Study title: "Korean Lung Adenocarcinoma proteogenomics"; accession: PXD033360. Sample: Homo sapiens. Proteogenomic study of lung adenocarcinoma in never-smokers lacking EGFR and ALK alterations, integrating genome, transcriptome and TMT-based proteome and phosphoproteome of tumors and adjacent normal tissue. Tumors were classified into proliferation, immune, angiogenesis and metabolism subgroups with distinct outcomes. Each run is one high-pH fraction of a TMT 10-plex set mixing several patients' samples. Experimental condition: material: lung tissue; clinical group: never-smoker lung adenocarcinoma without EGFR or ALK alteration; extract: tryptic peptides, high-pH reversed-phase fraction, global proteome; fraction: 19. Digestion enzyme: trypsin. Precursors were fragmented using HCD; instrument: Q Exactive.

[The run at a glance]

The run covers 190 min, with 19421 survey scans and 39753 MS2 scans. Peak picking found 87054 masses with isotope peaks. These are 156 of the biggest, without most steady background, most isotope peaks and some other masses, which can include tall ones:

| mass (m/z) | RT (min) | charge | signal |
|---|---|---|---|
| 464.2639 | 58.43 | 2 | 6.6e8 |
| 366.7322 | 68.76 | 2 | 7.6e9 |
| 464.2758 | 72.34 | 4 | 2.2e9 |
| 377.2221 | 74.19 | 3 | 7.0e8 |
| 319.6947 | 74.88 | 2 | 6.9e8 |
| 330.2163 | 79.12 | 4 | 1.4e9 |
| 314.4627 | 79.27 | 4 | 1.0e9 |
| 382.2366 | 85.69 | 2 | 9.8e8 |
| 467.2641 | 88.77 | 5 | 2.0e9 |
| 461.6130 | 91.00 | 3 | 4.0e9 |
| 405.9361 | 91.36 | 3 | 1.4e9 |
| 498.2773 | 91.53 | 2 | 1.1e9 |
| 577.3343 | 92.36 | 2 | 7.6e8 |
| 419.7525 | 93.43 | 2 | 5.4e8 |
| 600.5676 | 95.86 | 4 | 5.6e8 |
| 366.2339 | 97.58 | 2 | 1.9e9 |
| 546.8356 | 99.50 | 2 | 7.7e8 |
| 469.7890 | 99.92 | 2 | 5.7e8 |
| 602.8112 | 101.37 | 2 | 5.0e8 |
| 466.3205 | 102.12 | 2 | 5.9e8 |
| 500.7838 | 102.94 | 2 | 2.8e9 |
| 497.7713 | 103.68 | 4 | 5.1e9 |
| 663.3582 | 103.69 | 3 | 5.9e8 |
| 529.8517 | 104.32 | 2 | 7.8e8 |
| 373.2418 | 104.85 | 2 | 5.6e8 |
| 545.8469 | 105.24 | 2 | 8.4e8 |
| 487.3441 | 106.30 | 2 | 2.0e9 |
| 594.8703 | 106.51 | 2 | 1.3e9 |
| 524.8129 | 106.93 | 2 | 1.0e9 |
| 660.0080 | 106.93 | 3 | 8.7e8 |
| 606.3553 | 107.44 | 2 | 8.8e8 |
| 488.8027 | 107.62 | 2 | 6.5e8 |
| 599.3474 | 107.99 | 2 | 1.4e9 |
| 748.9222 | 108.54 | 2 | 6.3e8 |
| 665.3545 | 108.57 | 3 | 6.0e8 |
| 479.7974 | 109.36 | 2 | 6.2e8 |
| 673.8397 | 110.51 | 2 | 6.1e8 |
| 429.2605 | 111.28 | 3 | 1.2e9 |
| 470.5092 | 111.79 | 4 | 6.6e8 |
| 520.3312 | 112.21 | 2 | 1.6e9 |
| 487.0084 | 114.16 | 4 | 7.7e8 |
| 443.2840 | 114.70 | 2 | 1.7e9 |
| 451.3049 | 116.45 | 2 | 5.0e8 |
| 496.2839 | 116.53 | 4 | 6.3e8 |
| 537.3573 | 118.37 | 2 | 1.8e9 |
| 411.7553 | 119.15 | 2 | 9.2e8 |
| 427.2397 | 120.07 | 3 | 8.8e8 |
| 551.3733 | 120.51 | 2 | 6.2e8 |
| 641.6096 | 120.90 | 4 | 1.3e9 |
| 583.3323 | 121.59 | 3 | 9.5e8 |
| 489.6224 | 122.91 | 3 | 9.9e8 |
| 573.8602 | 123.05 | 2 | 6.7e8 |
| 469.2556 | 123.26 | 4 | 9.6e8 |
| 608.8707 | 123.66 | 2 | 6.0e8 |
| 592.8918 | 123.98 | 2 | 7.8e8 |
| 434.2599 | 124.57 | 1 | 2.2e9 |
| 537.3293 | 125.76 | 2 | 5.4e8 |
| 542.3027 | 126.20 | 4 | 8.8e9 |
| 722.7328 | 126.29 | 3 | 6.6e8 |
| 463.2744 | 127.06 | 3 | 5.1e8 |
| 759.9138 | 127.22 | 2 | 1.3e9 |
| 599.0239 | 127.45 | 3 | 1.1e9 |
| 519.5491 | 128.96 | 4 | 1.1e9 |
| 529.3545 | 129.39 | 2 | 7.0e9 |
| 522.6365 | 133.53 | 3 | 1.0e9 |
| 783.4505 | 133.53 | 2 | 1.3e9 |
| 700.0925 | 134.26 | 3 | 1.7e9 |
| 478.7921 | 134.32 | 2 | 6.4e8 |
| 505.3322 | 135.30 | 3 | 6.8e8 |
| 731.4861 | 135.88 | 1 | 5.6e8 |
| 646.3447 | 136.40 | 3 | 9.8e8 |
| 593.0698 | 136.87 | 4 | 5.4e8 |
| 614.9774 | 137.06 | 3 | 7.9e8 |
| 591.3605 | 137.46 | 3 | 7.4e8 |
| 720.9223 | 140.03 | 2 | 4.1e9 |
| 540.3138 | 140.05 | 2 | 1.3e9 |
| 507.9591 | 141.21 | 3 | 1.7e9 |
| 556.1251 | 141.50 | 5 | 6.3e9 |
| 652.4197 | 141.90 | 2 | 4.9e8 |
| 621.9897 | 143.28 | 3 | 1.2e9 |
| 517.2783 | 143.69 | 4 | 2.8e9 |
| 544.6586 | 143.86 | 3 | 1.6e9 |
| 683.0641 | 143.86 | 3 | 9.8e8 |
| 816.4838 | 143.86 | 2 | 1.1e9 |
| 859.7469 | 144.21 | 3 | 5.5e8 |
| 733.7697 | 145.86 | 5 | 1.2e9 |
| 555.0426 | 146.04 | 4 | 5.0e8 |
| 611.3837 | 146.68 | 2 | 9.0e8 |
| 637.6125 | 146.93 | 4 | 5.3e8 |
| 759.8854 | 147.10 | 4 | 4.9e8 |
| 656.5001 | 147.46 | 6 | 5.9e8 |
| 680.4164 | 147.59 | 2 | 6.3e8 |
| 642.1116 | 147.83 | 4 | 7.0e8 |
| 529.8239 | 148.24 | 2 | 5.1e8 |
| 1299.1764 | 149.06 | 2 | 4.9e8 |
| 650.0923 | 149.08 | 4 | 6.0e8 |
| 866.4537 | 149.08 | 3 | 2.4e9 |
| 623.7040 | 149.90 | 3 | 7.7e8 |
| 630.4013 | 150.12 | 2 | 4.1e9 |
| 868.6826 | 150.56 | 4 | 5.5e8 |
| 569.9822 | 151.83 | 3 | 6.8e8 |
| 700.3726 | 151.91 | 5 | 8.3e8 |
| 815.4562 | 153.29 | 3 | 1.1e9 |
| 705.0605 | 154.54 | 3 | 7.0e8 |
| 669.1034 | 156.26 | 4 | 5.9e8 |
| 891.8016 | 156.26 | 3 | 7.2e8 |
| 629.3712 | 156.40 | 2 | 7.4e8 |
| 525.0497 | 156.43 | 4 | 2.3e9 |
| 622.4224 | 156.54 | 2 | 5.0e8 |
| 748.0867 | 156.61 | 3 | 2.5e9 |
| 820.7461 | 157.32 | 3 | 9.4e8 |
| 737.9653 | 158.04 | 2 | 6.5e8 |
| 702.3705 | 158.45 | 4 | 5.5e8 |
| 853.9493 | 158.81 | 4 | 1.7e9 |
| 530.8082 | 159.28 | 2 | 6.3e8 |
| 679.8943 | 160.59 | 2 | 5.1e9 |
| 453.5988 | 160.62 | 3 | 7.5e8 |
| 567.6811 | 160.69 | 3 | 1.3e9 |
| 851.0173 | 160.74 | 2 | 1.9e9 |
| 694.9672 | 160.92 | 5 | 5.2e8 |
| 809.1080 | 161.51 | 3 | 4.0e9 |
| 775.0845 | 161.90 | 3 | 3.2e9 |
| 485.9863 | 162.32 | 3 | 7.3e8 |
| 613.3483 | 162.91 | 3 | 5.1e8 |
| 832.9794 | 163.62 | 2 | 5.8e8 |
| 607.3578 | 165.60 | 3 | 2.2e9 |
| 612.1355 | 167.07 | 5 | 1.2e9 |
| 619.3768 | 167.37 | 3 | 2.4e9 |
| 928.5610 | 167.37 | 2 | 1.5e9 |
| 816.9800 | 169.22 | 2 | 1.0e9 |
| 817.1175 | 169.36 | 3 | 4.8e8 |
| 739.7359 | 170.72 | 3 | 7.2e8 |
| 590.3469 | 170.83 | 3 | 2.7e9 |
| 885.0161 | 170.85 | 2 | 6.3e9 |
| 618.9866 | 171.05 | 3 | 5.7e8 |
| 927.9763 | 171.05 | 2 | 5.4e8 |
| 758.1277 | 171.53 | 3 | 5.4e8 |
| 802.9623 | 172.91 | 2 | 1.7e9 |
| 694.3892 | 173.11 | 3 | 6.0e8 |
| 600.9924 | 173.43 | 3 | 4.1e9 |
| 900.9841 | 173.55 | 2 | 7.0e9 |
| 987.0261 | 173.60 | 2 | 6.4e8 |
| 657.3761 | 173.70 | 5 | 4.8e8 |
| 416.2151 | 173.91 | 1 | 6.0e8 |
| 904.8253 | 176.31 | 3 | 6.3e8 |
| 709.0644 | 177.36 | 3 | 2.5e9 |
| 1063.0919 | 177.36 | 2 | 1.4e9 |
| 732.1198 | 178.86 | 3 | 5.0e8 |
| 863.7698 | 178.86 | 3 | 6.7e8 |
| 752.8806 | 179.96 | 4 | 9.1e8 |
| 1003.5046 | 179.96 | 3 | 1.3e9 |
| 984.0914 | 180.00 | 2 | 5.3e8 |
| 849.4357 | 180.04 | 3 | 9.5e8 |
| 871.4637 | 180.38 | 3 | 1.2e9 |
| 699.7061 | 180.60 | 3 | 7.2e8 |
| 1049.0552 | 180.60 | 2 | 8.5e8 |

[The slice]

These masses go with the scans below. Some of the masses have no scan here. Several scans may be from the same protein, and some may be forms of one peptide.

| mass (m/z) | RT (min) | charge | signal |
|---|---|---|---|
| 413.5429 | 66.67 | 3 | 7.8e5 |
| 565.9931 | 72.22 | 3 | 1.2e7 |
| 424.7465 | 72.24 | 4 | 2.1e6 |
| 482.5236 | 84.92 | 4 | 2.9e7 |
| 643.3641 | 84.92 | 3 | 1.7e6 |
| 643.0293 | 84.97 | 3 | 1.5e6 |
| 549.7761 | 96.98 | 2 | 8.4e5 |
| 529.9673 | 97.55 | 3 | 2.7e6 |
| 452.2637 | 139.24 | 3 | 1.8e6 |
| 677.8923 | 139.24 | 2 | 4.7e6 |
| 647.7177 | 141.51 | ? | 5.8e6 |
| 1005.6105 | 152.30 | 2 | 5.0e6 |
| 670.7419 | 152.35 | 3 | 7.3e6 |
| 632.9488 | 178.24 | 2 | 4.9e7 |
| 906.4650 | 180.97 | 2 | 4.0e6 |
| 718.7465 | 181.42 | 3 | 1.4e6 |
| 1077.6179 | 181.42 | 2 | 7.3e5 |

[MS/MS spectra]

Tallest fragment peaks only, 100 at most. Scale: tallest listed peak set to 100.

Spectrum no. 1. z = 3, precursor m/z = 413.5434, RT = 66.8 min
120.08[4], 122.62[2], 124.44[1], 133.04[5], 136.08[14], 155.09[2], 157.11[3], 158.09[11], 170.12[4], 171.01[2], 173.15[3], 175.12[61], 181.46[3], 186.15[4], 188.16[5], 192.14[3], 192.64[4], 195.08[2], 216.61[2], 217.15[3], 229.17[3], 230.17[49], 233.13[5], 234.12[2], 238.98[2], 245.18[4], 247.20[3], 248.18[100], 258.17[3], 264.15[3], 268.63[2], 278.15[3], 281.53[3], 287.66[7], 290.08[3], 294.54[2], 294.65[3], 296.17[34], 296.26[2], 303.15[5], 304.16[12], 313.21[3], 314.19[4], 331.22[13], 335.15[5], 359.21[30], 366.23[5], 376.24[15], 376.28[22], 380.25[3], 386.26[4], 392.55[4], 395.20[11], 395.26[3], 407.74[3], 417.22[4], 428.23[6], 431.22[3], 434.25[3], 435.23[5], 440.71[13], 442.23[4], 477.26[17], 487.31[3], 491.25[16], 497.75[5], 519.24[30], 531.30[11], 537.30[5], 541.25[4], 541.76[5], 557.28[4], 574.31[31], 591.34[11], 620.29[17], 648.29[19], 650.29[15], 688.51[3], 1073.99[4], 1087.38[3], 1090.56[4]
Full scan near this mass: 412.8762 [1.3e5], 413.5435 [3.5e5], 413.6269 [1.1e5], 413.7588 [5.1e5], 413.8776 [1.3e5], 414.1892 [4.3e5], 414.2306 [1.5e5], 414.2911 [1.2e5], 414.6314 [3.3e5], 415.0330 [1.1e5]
Peak labels: 133.04 is imm. C(cam) | 136.08 is imm. Y | 157.11 is y_1-H2O+ | 158.09 is y_1-NH3+ | 175.12 is y_1+ | 230.17 is whole tag | 287.66 is y_4-NH3++ | 290.08 is int(C[Carbamidomethyl]E) | 296.17 is y_4++ | 313.21 is y_2-H2O+ | 314.19 is y_2-NH3+ | 331.22 is y_2+ | 359.21 is b_1+ | 417.22 is int(PYR) | 440.71 is y_6++ | 477.26 is y_3-NH3+ | 491.25 is a_2+ | 519.24 is b_2+ | 574.31 is y_4-NH3+ | 591.34 is y_4+ | 620.29 is a_3+ | 648.29 is b_3+
Candidates, best first:
1) [TMT6plex]-EC[Carbamidomethyl]EPYRR [95%]

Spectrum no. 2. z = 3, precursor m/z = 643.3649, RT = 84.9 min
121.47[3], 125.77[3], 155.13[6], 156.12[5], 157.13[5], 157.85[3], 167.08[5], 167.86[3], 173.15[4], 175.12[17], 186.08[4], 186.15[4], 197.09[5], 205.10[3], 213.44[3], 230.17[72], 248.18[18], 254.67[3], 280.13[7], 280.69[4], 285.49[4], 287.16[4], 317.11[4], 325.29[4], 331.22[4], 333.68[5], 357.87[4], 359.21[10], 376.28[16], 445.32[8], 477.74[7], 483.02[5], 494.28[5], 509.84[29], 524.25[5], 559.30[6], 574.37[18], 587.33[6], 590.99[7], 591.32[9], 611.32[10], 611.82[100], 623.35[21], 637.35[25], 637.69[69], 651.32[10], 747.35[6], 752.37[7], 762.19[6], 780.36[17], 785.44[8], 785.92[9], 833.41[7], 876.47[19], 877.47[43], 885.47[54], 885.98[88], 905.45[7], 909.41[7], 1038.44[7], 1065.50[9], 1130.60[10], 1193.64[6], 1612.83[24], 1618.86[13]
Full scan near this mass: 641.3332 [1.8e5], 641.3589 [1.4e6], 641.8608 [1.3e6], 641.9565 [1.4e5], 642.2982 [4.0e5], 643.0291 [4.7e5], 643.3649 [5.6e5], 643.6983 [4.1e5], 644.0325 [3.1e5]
Peak labels: 230.17 is whole tag | 331.22 is a_1+ | 359.21 is b_1+ | 376.28 is y_1+ | 445.32 is y_3++ | 494.28 is a_2+ | 509.84 is y_4++ | 574.37 is y_5++ | 637.35 is p-NH3+++ | 637.69 is p-NH3+++ isotope | 651.32 is b_3+ | 752.37 is a_4+ | 780.36 is b_4+ | 909.41 is b_5+ | 1038.44 is b_6+
Candidates, best first:
1) [TMT6plex]-EYEEEERK[TMT6plex]K[TMT6plex] picked at isotope +1 [99%]

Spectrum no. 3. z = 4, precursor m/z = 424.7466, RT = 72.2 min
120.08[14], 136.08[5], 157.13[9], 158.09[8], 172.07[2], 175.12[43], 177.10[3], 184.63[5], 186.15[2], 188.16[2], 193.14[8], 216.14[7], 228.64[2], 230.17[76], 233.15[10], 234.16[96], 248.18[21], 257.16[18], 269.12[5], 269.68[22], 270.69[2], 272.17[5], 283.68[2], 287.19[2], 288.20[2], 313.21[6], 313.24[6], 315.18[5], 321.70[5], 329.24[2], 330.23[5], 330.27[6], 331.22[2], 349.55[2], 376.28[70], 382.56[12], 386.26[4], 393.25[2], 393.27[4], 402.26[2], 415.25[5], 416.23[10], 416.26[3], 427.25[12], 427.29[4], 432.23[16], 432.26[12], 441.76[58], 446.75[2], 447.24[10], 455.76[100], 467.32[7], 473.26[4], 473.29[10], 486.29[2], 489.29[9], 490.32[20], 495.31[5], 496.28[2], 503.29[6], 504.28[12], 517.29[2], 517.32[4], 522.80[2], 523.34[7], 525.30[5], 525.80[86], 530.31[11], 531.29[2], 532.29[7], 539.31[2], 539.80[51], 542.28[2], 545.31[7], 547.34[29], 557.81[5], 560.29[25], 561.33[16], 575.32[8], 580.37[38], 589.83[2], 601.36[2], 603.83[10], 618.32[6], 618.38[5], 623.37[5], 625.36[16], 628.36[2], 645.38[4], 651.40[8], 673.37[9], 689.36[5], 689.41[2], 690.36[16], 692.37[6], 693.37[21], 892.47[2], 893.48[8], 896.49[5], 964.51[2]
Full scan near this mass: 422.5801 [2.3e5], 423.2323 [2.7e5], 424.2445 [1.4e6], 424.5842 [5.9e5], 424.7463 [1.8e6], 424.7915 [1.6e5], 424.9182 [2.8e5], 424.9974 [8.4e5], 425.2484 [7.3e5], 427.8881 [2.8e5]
Peak labels: 230.17 is whole tag | 269.12 is int(PNG) | 287.19 is b_1+ | 321.70 is b_5++ | 376.28 is y_1+ | 415.25 is b_3+ | 427.25 is b_7++ | 446.75 is b_8-H2O++ | 447.24 is b_8-NH3++ | 455.76 is b_8++ | 473.29 is y_2-NH3+ | 486.29 is b_4+ | 490.32 is y_2+ | 504.28 is b_9++ | 530.31 is y_3-NH3+ | 531.29 is b_10-NH3++ | 539.80 is b_10++ | 547.34 is y_3+ | 575.32 is b_11++ | 601.36 is y_4-NH3+ | 603.83 is b_12++ | 618.38 is y_4+ | 625.36 is b_5-NH3+ | 689.41 is y_5+ | 893.48 is b_8-NH3+
Candidates, best first:
1) [TMT6plex]-GGAARPNGPAAGNK[TMT6plex] [99%]

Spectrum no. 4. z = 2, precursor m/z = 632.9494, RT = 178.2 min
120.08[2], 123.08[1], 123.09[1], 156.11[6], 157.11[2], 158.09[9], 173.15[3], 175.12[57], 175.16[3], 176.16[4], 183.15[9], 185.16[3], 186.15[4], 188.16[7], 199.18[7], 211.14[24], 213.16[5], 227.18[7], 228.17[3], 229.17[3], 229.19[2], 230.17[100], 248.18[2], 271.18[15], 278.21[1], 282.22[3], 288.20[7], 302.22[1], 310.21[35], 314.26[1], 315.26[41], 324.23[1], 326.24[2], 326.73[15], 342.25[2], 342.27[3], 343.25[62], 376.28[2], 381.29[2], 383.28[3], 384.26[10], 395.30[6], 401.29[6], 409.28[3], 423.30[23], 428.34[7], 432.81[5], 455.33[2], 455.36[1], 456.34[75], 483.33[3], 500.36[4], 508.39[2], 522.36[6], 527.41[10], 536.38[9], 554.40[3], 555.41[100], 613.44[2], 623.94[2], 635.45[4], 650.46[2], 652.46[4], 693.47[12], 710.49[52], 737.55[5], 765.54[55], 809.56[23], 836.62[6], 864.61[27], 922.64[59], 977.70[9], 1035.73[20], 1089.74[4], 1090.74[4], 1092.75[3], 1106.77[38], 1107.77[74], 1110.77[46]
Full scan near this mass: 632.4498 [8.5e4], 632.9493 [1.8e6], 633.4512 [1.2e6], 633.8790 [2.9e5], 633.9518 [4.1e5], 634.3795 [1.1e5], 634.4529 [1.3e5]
Peak labels: 157.11 is y_1-H2O+ | 158.09 is y_1-NH3+ | 175.12 is y_1+ | 183.15 is int(PL-CO) | 185.16 is int(LV-CO) | 199.18 is int(LL-CO) | 211.14 is int(PL) | 213.16 is int(LV) | 227.18 is int(LL) | 230.17 is whole tag | 271.18 is y_2-NH3+ | 288.20 is y_2+ | 310.21 is int(LVP) | 315.26 is a_1+ | 326.24 is int(LVL) | 343.25 is b_1+ | 383.28 is y_3-H2O+ | 384.26 is y_3-NH3+ | 401.29 is y_3+ | 409.28 is int(VPLV) | 423.30 is int(LVPL) | 428.34 is a_2+ | 456.34 is b_2+ | 483.33 is y_4-NH3+ | 500.36 is y_4+ | 527.41 is a_3+ | 536.38 is int(PLVLL) | 555.41 is b_3+ | 613.44 is y_5+ | 623.94 is p-H2O++ | 652.46 is b_4+ | 693.47 is y_6-NH3+ | 710.49 is y_6+ | 737.55 is a_5+ | 765.54 is b_5+ | 809.56 is y_7+ | 836.62 is a_6+ | 864.61 is b_6+ | 922.64 is y_8+ | 977.70 is b_7+
Candidates, best first:
1) [TMT6plex]-ILVPLVLLR [99%]

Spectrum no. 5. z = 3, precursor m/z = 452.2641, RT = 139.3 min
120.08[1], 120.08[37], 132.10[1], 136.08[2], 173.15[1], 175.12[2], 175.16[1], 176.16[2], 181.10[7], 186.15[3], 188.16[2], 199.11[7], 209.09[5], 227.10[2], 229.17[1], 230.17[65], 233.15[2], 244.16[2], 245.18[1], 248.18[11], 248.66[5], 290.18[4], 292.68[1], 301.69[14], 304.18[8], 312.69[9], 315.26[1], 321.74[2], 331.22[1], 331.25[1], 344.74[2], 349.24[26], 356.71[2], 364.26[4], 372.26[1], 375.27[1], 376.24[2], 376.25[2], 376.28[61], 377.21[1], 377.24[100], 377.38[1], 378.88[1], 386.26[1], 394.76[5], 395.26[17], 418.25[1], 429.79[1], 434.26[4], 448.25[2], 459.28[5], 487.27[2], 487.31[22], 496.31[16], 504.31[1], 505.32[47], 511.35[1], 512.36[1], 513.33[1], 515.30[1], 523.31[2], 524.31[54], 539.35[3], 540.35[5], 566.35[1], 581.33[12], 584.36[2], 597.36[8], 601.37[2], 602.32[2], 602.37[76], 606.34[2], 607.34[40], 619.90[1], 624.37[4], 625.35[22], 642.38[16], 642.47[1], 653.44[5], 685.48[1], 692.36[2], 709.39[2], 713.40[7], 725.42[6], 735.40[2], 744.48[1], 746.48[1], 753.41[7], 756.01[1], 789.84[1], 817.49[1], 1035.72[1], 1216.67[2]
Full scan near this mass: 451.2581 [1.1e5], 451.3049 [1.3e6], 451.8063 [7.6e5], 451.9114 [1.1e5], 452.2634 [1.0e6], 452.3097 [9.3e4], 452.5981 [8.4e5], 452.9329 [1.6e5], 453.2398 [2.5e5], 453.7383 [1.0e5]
Peak labels: 120.08 is imm. F | 199.11 is int(PE-CO) | 209.09 is int(PE-H2O) | 227.10 is int(PE) | 230.17 is whole tag | 244.16 is y_2-H2O++ | 292.68 is y_3-H2O++ | 301.69 is y_3++ | 349.24 is a_1+ | 356.71 is y_4-H2O++ | 376.28 is y_1+ | 377.24 is b_1+ | 487.31 is y_2-H2O+ | 496.31 is a_2+ | 505.32 is y_2+ | 524.31 is b_2+ | 584.36 is y_3-H2O+ | 597.36 is a_3+ | 602.37 is y_3+ | 607.34 is b_3-H2O+ | 625.35 is b_3+ | 713.40 is y_4-NH3+ | 725.42 is a_4+ | 735.40 is b_4-H2O+ | 753.41 is b_4+
Candidates, best first:
1) [TMT6plex]-FFTQPEK[TMT6plex] [98%]

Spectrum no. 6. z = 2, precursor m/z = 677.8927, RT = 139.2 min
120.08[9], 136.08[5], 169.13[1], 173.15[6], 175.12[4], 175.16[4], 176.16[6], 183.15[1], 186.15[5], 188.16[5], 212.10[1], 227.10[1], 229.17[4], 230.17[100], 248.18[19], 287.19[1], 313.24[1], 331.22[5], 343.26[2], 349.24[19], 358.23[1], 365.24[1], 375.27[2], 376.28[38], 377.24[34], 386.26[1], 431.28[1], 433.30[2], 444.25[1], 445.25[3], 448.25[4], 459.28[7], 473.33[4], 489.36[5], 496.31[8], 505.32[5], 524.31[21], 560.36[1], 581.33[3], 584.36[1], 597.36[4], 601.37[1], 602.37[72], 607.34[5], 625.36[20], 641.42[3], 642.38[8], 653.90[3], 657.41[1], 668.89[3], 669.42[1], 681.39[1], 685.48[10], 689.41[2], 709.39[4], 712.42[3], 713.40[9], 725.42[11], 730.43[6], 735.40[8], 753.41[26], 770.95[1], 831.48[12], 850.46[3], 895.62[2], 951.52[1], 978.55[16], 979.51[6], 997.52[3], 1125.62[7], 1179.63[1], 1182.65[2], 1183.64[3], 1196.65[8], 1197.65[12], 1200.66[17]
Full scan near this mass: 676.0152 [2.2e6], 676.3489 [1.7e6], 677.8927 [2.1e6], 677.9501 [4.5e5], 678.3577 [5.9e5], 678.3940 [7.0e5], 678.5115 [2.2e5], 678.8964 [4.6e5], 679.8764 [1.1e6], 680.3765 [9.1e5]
Same neutral mass as scan 5, in a different charge state and at about the same time. Shared peaks include scan 5's b_1+, b_2+, b_3+, b_4+, y_1+, y_2+ and y_3+.
Peak labels: 120.08 is imm. F | 227.10 is int(PE) | 230.17 is whole tag | 349.24 is a_1+ | 376.28 is y_1+ | 377.24 is b_1+ | 496.31 is a_2+ | 505.32 is y_2+ | 524.31 is b_2+ | 584.36 is y_3-H2O+ | 597.36 is a_3+ | 602.37 is y_3+ | 607.34 is b_3-H2O+ | 625.36 is b_3+ | 668.89 is p-H2O++ | 712.42 is y_4-H2O+ | 713.40 is y_4-NH3+ | 725.42 is a_4+ | 730.43 is y_4+ | 735.40 is b_4-H2O+ | 753.41 is b_4+ | 831.48 is y_5+ | 850.46 is b_5+ | 951.52 is a_6+ | 978.55 is y_6+ | 979.51 is b_6+
Candidates, best first:
1) [TMT6plex]-FFTQPEK[TMT6plex] [99%]

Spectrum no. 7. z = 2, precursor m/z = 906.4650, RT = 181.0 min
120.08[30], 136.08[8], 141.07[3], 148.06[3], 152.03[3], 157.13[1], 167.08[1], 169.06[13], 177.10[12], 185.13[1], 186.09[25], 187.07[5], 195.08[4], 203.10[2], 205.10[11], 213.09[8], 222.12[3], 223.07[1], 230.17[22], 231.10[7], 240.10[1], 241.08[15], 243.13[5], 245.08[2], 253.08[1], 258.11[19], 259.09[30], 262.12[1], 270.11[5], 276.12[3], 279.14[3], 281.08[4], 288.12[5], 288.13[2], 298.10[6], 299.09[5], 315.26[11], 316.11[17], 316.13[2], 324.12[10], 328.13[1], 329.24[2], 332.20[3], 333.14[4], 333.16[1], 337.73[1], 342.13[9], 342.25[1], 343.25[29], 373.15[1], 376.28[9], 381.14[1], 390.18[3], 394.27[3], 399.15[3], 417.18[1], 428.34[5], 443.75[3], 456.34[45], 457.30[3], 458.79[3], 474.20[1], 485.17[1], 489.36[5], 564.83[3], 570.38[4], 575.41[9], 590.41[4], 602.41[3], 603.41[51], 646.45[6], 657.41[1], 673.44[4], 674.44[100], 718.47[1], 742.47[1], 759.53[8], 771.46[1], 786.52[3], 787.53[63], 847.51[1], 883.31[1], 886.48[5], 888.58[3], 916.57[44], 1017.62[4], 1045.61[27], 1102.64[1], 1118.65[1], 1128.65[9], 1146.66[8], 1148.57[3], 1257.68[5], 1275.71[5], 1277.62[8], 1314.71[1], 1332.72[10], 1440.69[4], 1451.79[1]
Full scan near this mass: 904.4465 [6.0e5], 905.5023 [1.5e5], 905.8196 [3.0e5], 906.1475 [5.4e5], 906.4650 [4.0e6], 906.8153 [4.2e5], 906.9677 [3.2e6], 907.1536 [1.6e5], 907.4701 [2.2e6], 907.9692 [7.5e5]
Peak labels: 120.08 is imm. F | 148.06 is y_1+ | 157.13 is int(AI-CO) | 169.06 is int(EG-H2O) | 177.10 is int(GF-CO) | 185.13 is int(AI) | 186.09 is int(GQ) | 187.07 is int(EG) | 203.10 is int(ET-CO) | 205.10 is int(GF) | 213.09 is int(ET-H2O) | 230.17 is whole tag | 231.10 is int(ET) | 243.13 is int(IE) | 258.11 is y_2-H2O+ | 259.09 is y_2-NH3+ | 262.12 is int(GFG) | 270.11 is int(TEG-H2O) | 276.12 is y_2+ | 288.12 is int(TEG) | 315.26 is a_1+ | 316.11 is y_3-NH3+ | 332.20 is int(LFA) | 333.14 is y_3+ | 333.16 is int(FGQ) | 343.25 is b_1+ | 390.18 is int(GFGQ) | 428.34 is a_2+ | 456.34 is b_2+ | 575.41 is a_3+ | 603.41 is b_3+ | 646.45 is a_4+ | 674.44 is b_4+ | 759.53 is a_5+ | 787.53 is b_5+ | 888.58 is a_6+ | 916.57 is b_6+ | 1017.62 is a_7+ | 1045.61 is b_7+ | 1128.65 is b_8-H2O+ | 1146.66 is b_8+ | 1257.68 is b_9-H2O+ | 1275.71 is b_9+ | 1314.71 is b_10-H2O+ | 1332.72 is b_10+
Candidates, best first:
1) [TMT6plex]-LLFAIEETEGFGQE [99%]

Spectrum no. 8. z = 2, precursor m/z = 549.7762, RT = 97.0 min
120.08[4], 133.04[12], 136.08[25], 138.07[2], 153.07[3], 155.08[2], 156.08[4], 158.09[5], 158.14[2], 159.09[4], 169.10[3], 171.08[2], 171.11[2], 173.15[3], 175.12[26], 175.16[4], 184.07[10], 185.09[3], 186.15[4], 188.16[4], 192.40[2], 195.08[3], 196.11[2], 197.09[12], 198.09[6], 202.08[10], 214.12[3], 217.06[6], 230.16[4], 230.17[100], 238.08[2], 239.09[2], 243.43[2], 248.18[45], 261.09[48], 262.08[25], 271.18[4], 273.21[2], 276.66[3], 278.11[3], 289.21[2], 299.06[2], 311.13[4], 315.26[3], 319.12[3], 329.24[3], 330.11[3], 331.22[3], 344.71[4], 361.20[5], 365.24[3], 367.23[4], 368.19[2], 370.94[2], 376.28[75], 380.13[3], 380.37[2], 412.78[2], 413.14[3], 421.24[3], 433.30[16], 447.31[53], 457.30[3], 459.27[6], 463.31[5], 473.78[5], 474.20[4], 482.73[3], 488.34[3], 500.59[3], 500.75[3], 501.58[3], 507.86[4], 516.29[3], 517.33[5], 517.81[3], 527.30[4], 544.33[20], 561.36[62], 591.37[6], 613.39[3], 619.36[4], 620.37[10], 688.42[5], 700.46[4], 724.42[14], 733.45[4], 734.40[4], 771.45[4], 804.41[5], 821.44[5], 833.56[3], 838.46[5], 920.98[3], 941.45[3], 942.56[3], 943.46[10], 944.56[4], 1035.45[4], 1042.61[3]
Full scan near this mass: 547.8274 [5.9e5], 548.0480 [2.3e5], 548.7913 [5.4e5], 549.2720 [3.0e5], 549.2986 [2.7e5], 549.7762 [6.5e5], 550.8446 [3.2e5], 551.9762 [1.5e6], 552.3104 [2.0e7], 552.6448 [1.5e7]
Peak labels: 136.08 is imm. Y | 197.09 is b_2-CH4SO+ | 230.17 is whole tag | 261.09 is b_2+ | 311.13 is b_3-CH4SO+ | 376.28 is y_1+ | 447.31 is y_2+ | 474.20 is b_4-CH4SO+ | 544.33 is y_3-NH3+ | 561.36 is y_3+ | 724.42 is y_4+ | 821.44 is y_5-NH3+ | 838.46 is y_5+
Candidates, best first:
1) [Acetyl]-AM[Oxidation]NYNAK[TMT6plex] [99%]

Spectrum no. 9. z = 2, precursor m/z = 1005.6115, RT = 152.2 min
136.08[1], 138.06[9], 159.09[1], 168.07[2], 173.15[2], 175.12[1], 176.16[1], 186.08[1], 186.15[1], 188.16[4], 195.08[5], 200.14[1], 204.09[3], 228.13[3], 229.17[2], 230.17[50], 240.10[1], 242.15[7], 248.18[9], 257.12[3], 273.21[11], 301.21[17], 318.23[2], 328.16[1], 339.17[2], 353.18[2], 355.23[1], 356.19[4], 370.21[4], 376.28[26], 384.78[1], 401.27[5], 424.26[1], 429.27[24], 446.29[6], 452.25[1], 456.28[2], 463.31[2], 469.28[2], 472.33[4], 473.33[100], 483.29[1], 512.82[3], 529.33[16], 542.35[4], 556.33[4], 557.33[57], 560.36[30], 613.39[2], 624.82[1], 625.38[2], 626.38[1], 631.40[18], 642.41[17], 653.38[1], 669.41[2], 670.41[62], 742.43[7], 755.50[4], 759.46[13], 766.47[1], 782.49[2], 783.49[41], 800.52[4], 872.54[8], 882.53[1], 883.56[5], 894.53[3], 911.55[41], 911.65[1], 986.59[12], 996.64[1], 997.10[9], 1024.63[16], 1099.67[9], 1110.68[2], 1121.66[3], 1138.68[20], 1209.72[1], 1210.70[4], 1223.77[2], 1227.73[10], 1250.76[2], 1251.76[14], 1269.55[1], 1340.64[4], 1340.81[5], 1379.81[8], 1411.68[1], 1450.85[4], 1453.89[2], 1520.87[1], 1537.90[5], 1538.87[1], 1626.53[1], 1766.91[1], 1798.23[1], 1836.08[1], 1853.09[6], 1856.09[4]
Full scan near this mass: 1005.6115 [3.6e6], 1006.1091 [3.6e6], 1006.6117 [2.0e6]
Peak labels: 200.14 is int(LN-CO) | 228.13 is int(LN) | 230.17 is whole tag | 242.15 is int(QI) | 257.12 is int(QQ) | 273.21 is a_1+ | 301.21 is b_1+ | 355.23 is int(QII) | 356.19 is int(QLN) | 370.21 is int(QQI) | 376.28 is y_1+ | 401.27 is a_2+ | 429.27 is b_2+ | 469.28 is int(IQLN) | 473.33 is y_2+ | 483.29 is int(QQII) | 529.33 is a_3+ | 542.35 is y_3-H2O+ | 557.33 is b_3+ | 560.36 is y_3+ | 613.39 is y_4-H2O+ | 631.40 is y_4+ | 642.41 is a_4+ | 653.38 is b_4-NH3+ | 670.41 is b_4+ | 742.43 is y_5-NH3+ | 755.50 is a_5+ | 759.46 is y_5+ | 766.47 is b_5-NH3+ | 783.49 is b_5+ | 872.54 is y_6+ | 883.56 is a_6+ | 894.53 is b_6-NH3+ | 911.55 is b_6+ | 986.59 is y_7+ | 996.64 is a_7+ | 997.10 is p-NH3++ | 1024.63 is b_7+ | 1099.67 is y_8+ | 1121.66 is b_8-NH3+ | 1138.68 is b_8+ | 1209.72 is y_9-H2O+ | 1210.70 is y_9-NH3+ | 1223.77 is a_9+ | 1227.73 is y_9+ | 1251.76 is b_9+ | 1340.81 is y_10+ | 1379.81 is b_10+ | 1450.85 is b_11+ | 1453.89 is y_11+ | 1520.87 is b_12-NH3+ | 1537.90 is b_12+
Candidates, best first:
1) [TMT6plex]-AQQIIQLNIQASPK[TMT6plex] [99%]

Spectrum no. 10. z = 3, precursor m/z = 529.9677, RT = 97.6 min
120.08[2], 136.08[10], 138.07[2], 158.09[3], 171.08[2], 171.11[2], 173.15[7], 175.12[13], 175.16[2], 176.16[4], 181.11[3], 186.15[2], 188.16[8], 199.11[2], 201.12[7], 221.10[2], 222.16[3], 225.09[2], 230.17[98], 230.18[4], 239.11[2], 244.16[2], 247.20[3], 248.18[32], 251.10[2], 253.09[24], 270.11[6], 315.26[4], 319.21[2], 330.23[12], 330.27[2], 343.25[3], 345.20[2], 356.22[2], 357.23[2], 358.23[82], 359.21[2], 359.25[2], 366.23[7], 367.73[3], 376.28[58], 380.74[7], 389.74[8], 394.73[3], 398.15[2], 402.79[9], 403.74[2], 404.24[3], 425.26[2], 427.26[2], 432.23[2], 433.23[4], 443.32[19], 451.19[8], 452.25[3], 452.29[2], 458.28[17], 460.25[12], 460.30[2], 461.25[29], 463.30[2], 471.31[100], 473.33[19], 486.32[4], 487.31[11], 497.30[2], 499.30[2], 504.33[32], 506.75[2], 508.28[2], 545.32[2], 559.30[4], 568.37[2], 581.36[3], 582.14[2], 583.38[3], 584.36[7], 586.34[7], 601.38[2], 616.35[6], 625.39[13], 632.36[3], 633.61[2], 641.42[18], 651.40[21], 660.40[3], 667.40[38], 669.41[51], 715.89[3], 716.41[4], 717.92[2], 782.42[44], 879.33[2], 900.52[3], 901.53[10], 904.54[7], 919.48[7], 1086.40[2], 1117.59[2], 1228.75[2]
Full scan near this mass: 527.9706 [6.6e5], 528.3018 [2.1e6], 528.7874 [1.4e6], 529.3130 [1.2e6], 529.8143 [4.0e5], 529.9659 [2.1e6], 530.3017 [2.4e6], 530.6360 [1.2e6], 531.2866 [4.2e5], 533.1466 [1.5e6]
Peak labels: 136.08 is imm. Y | 171.11 is int(PT-CO) | 199.11 is int(PT) | 221.10 is int(TH-H2O) | 230.17 is whole tag | 239.11 is int(TH) | 244.16 is y_2-NH3++ | 253.09 is int(HD) | 330.23 is a_1+ | 358.23 is b_1+ | 359.25 is y_1-NH3+ | 376.28 is y_1+ | 394.73 is b_5-H2O++ | 403.74 is b_5++ | 443.32 is a_2+ | 451.19 is int(PTHD) | 452.25 is b_6-H2O++ | 460.25 is y_5++ | 461.25 is b_6++ | 471.31 is b_2+ | 486.32 is y_2-H2O+ | 487.31 is y_2-NH3+ | 504.33 is y_2+ | 559.30 is y_7++ | 568.37 is b_3+ | 641.42 is a_4+ | 651.40 is b_4-H2O+ | 667.40 is y_3+ | 669.41 is b_4+ | 782.42 is y_4+ | 919.48 is y_5+ | 1117.59 is y_7+
Candidates, best first:
1) [TMT6plex]-QIPTHDYQK[TMT6plex] [99%]

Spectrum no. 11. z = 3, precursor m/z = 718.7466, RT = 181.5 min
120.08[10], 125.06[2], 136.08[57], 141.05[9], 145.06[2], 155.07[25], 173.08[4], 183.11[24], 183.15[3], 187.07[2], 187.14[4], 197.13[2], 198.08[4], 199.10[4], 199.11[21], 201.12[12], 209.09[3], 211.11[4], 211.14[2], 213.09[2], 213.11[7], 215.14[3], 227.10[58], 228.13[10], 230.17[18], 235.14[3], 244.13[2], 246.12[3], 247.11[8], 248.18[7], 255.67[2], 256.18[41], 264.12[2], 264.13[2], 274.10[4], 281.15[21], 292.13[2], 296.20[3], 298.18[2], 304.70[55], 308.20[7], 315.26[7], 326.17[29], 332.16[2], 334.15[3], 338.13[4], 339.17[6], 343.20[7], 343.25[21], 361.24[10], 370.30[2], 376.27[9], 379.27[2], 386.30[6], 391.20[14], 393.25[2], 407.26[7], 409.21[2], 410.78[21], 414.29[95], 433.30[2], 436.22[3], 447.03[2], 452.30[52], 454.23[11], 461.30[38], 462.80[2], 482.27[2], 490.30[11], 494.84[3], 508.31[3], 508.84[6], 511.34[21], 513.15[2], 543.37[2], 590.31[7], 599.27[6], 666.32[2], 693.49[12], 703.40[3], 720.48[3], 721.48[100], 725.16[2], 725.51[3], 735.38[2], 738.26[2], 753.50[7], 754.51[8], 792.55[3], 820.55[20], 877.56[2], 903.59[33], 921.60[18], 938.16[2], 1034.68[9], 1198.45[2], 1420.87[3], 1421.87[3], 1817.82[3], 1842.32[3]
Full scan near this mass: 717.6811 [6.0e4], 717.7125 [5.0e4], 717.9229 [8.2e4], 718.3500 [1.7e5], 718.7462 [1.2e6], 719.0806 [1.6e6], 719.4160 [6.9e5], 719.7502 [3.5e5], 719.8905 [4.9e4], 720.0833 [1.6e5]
Peak labels: 136.08 is imm. Y | 230.17 is whole tag | 274.10 is int(SGE) | 281.15 is y_2+ | 308.20 is int(PPL) | 315.26 is a_1+ | 326.17 is int(PEV) | 343.25 is b_1+ | 386.30 is a_2+ | 391.20 is y_3-H2O+ | 407.26 is int(PPLV) | 409.21 is y_3+ | 414.29 is b_2+ | 454.23 is int(PEVQ) | 508.31 is int(PPLVT) | 511.34 is b_3+ | 693.49 is a_5+ | 721.48 is b_5+ | 792.55 is a_6+ | 820.55 is b_6+ | 903.59 is b_7-H2O+ | 921.60 is b_7+ | 1034.68 is b_8+ | 1420.87 is b_12+ | 1421.87 is b_12+ isotope
Candidates, best first:
1) [TMT6plex]-LAPPLVTLLSGEPEVQYV [99%]

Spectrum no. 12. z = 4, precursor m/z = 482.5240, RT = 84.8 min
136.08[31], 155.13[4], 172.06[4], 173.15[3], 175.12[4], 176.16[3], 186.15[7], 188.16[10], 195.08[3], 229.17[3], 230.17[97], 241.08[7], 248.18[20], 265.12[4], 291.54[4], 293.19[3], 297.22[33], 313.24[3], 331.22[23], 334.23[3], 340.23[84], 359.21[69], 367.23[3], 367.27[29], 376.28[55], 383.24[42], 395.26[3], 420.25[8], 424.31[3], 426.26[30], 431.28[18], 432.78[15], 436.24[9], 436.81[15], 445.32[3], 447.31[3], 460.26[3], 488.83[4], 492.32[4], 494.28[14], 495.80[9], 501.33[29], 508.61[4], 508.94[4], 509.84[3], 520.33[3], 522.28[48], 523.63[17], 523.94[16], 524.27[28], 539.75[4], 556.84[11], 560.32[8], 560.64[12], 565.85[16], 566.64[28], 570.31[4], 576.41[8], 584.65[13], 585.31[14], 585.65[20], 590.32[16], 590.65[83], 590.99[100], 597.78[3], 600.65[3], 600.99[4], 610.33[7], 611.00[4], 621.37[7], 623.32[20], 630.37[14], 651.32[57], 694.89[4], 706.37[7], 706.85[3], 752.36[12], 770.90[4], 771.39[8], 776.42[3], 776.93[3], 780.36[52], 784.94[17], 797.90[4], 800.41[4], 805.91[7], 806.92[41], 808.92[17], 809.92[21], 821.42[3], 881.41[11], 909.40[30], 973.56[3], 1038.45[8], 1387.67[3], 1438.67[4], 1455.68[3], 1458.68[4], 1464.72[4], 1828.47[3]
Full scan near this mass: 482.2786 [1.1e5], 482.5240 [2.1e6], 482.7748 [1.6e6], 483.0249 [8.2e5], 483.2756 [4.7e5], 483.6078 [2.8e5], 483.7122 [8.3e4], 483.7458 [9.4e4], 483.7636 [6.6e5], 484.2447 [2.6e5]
Peak labels: 136.08 is imm. Y | 230.17 is whole tag | 297.22 is y_3+++ | 331.22 is a_1+ | 340.23 is y_4+++ | 359.21 is b_1+ | 367.27 is y_2++ | 376.28 is y_1+ | 383.24 is y_5+++ | 426.26 is y_6+++ | 436.81 is y_3-NH3++ | 445.32 is y_3++ | 494.28 is a_2+ | 501.33 is y_4-NH3++ | 509.84 is y_4++ | 522.28 is b_2+ | 523.63 is y_8+++ | 565.85 is y_5-NH3++ | 597.78 is b_7++ | 623.32 is a_3+ | 630.37 is y_6-NH3++ | 651.32 is b_3+ | 694.89 is y_7-NH3++ | 752.36 is a_4+ | 780.36 is b_4+ | 784.94 is y_8++ | 881.41 is a_5+ | 909.40 is b_5+ | 1038.45 is b_6+
Candidates, best first:
1) [TMT6plex]-EYEEEERK[TMT6plex]K[TMT6plex] [99%]

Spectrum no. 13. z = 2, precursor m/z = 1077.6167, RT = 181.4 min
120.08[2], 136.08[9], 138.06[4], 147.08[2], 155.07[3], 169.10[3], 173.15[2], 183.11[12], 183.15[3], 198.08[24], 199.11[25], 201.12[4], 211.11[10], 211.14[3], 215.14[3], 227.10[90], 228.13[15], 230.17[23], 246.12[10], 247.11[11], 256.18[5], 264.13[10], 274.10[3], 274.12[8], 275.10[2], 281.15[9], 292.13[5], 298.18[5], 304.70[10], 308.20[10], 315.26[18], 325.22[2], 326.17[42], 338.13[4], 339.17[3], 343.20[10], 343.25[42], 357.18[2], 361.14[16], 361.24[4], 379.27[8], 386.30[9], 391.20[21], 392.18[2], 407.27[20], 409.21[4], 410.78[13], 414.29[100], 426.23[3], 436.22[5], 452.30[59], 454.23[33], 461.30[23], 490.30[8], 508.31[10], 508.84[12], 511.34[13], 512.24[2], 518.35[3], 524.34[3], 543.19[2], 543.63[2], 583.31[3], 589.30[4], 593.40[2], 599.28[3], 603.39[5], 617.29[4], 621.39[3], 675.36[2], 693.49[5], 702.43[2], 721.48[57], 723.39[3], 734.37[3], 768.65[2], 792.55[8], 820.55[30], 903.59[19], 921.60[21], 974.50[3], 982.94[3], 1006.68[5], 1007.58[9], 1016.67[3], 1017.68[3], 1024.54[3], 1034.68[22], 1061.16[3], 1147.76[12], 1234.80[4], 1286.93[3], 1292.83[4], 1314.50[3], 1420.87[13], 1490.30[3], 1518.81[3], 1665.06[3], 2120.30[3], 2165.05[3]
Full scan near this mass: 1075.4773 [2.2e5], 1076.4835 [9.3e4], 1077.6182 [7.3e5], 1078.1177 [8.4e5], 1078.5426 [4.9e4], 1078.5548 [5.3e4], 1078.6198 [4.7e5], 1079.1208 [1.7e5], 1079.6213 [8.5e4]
The same neutral mass as scan 11, at another charge and at about the same time. The peaks in common include that scan's b_3+, b_5+, b_6+, b_7+, b_8+, b_12+, y_2+ and y_3+.
Peak labels: 136.08 is imm. Y | 230.17 is whole tag | 274.10 is int(SGE) | 281.15 is y_2+ | 308.20 is int(PPL) | 315.26 is a_1+ | 326.17 is int(PEV) | 339.17 is int(EVQ-H2O) | 343.25 is b_1+ | 357.18 is int(EVQ) | 386.30 is a_2+ | 391.20 is y_3-H2O+ | 392.18 is y_3-NH3+ | 407.27 is int(PPLV) | 409.21 is y_3+ | 414.29 is b_2+ | 454.23 is int(PEVQ) | 508.31 is int(PPLVT) | 511.34 is b_3+ | 524.34 is int(PLVTL) | 617.29 is int(PEVQY) | 621.39 is int(PPLVTL) | 693.49 is a_5+ | 721.48 is b_5+ | 734.37 is y_6+ | 792.55 is a_6+ | 820.55 is b_6+ | 903.59 is b_7-H2O+ | 921.60 is b_7+ | 1006.68 is a_8+ | 1016.67 is b_8-H2O+ | 1017.68 is b_8-H2O+ isotope | 1034.68 is b_8+ | 1147.76 is b_9+ | 1234.80 is b_10+ | 1420.87 is b_12+
Candidates, best first:
1) [TMT6plex]-LAPPLVTLLSGEPEVQYV [99%]

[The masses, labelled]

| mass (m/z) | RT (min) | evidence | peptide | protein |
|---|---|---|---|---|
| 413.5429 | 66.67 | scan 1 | [TMT6plex]-EC[Carbamidomethyl]EPYRR | TMEM30A |
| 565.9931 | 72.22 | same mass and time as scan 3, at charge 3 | [TMT6plex]-GGAARPNGPAAGNK[TMT6plex] | RAB5C |
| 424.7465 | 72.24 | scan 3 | [TMT6plex]-GGAARPNGPAAGNK[TMT6plex] | RAB5C |
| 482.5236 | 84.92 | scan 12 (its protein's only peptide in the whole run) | [TMT6plex]-EYEEEERK[TMT6plex]K[TMT6plex] | CDC37 (rests on one peptide) |
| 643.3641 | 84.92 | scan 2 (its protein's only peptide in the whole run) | [TMT6plex]-EYEEEERK[TMT6plex]K[TMT6plex] picked at isotope +1 | CDC37 (rests on one peptide) |
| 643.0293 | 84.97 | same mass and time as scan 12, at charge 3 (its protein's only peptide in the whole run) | [TMT6plex]-EYEEEERK[TMT6plex]K[TMT6plex] | CDC37 (rests on one peptide) |
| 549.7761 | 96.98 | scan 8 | [Acetyl]-AM[Oxidation]NYNAK[TMT6plex] | TMEM30A |
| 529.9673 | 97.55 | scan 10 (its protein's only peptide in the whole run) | [TMT6plex]-QIPTHDYQK[TMT6plex] | RNF167 (rests on one peptide) |
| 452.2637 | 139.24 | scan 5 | [TMT6plex]-FFTQPEK[TMT6plex] | PDS5A |
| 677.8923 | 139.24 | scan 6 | [TMT6plex]-FFTQPEK[TMT6plex] | PDS5A |
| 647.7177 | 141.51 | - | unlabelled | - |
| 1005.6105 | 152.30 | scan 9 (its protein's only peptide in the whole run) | [TMT6plex]-AQQIIQLNIQASPK[TMT6plex] | TAPBPL (rests on one peptide) |
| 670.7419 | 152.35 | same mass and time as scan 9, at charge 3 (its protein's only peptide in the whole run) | [TMT6plex]-AQQIIQLNIQASPK[TMT6plex] | TAPBPL (rests on one peptide) |
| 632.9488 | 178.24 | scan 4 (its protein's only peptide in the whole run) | [TMT6plex]-ILVPLVLLR | BCL2L13 (rests on one peptide) |
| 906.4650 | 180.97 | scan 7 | [TMT6plex]-LLFAIEETEGFGQE | ITCH (or a close relative) |
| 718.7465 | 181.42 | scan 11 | [TMT6plex]-LAPPLVTLLSGEPEVQYV | AP2B1 |
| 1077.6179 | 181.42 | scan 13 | [TMT6plex]-LAPPLVTLLSGEPEVQYV | AP2B1 |

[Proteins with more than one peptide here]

- Scans 1 and 8: 2 peptides of Cell cycle control protein 50A (TMEM30A, Q9NV96). These scans cover residues 2-8 and 156-162 of its 361 residues.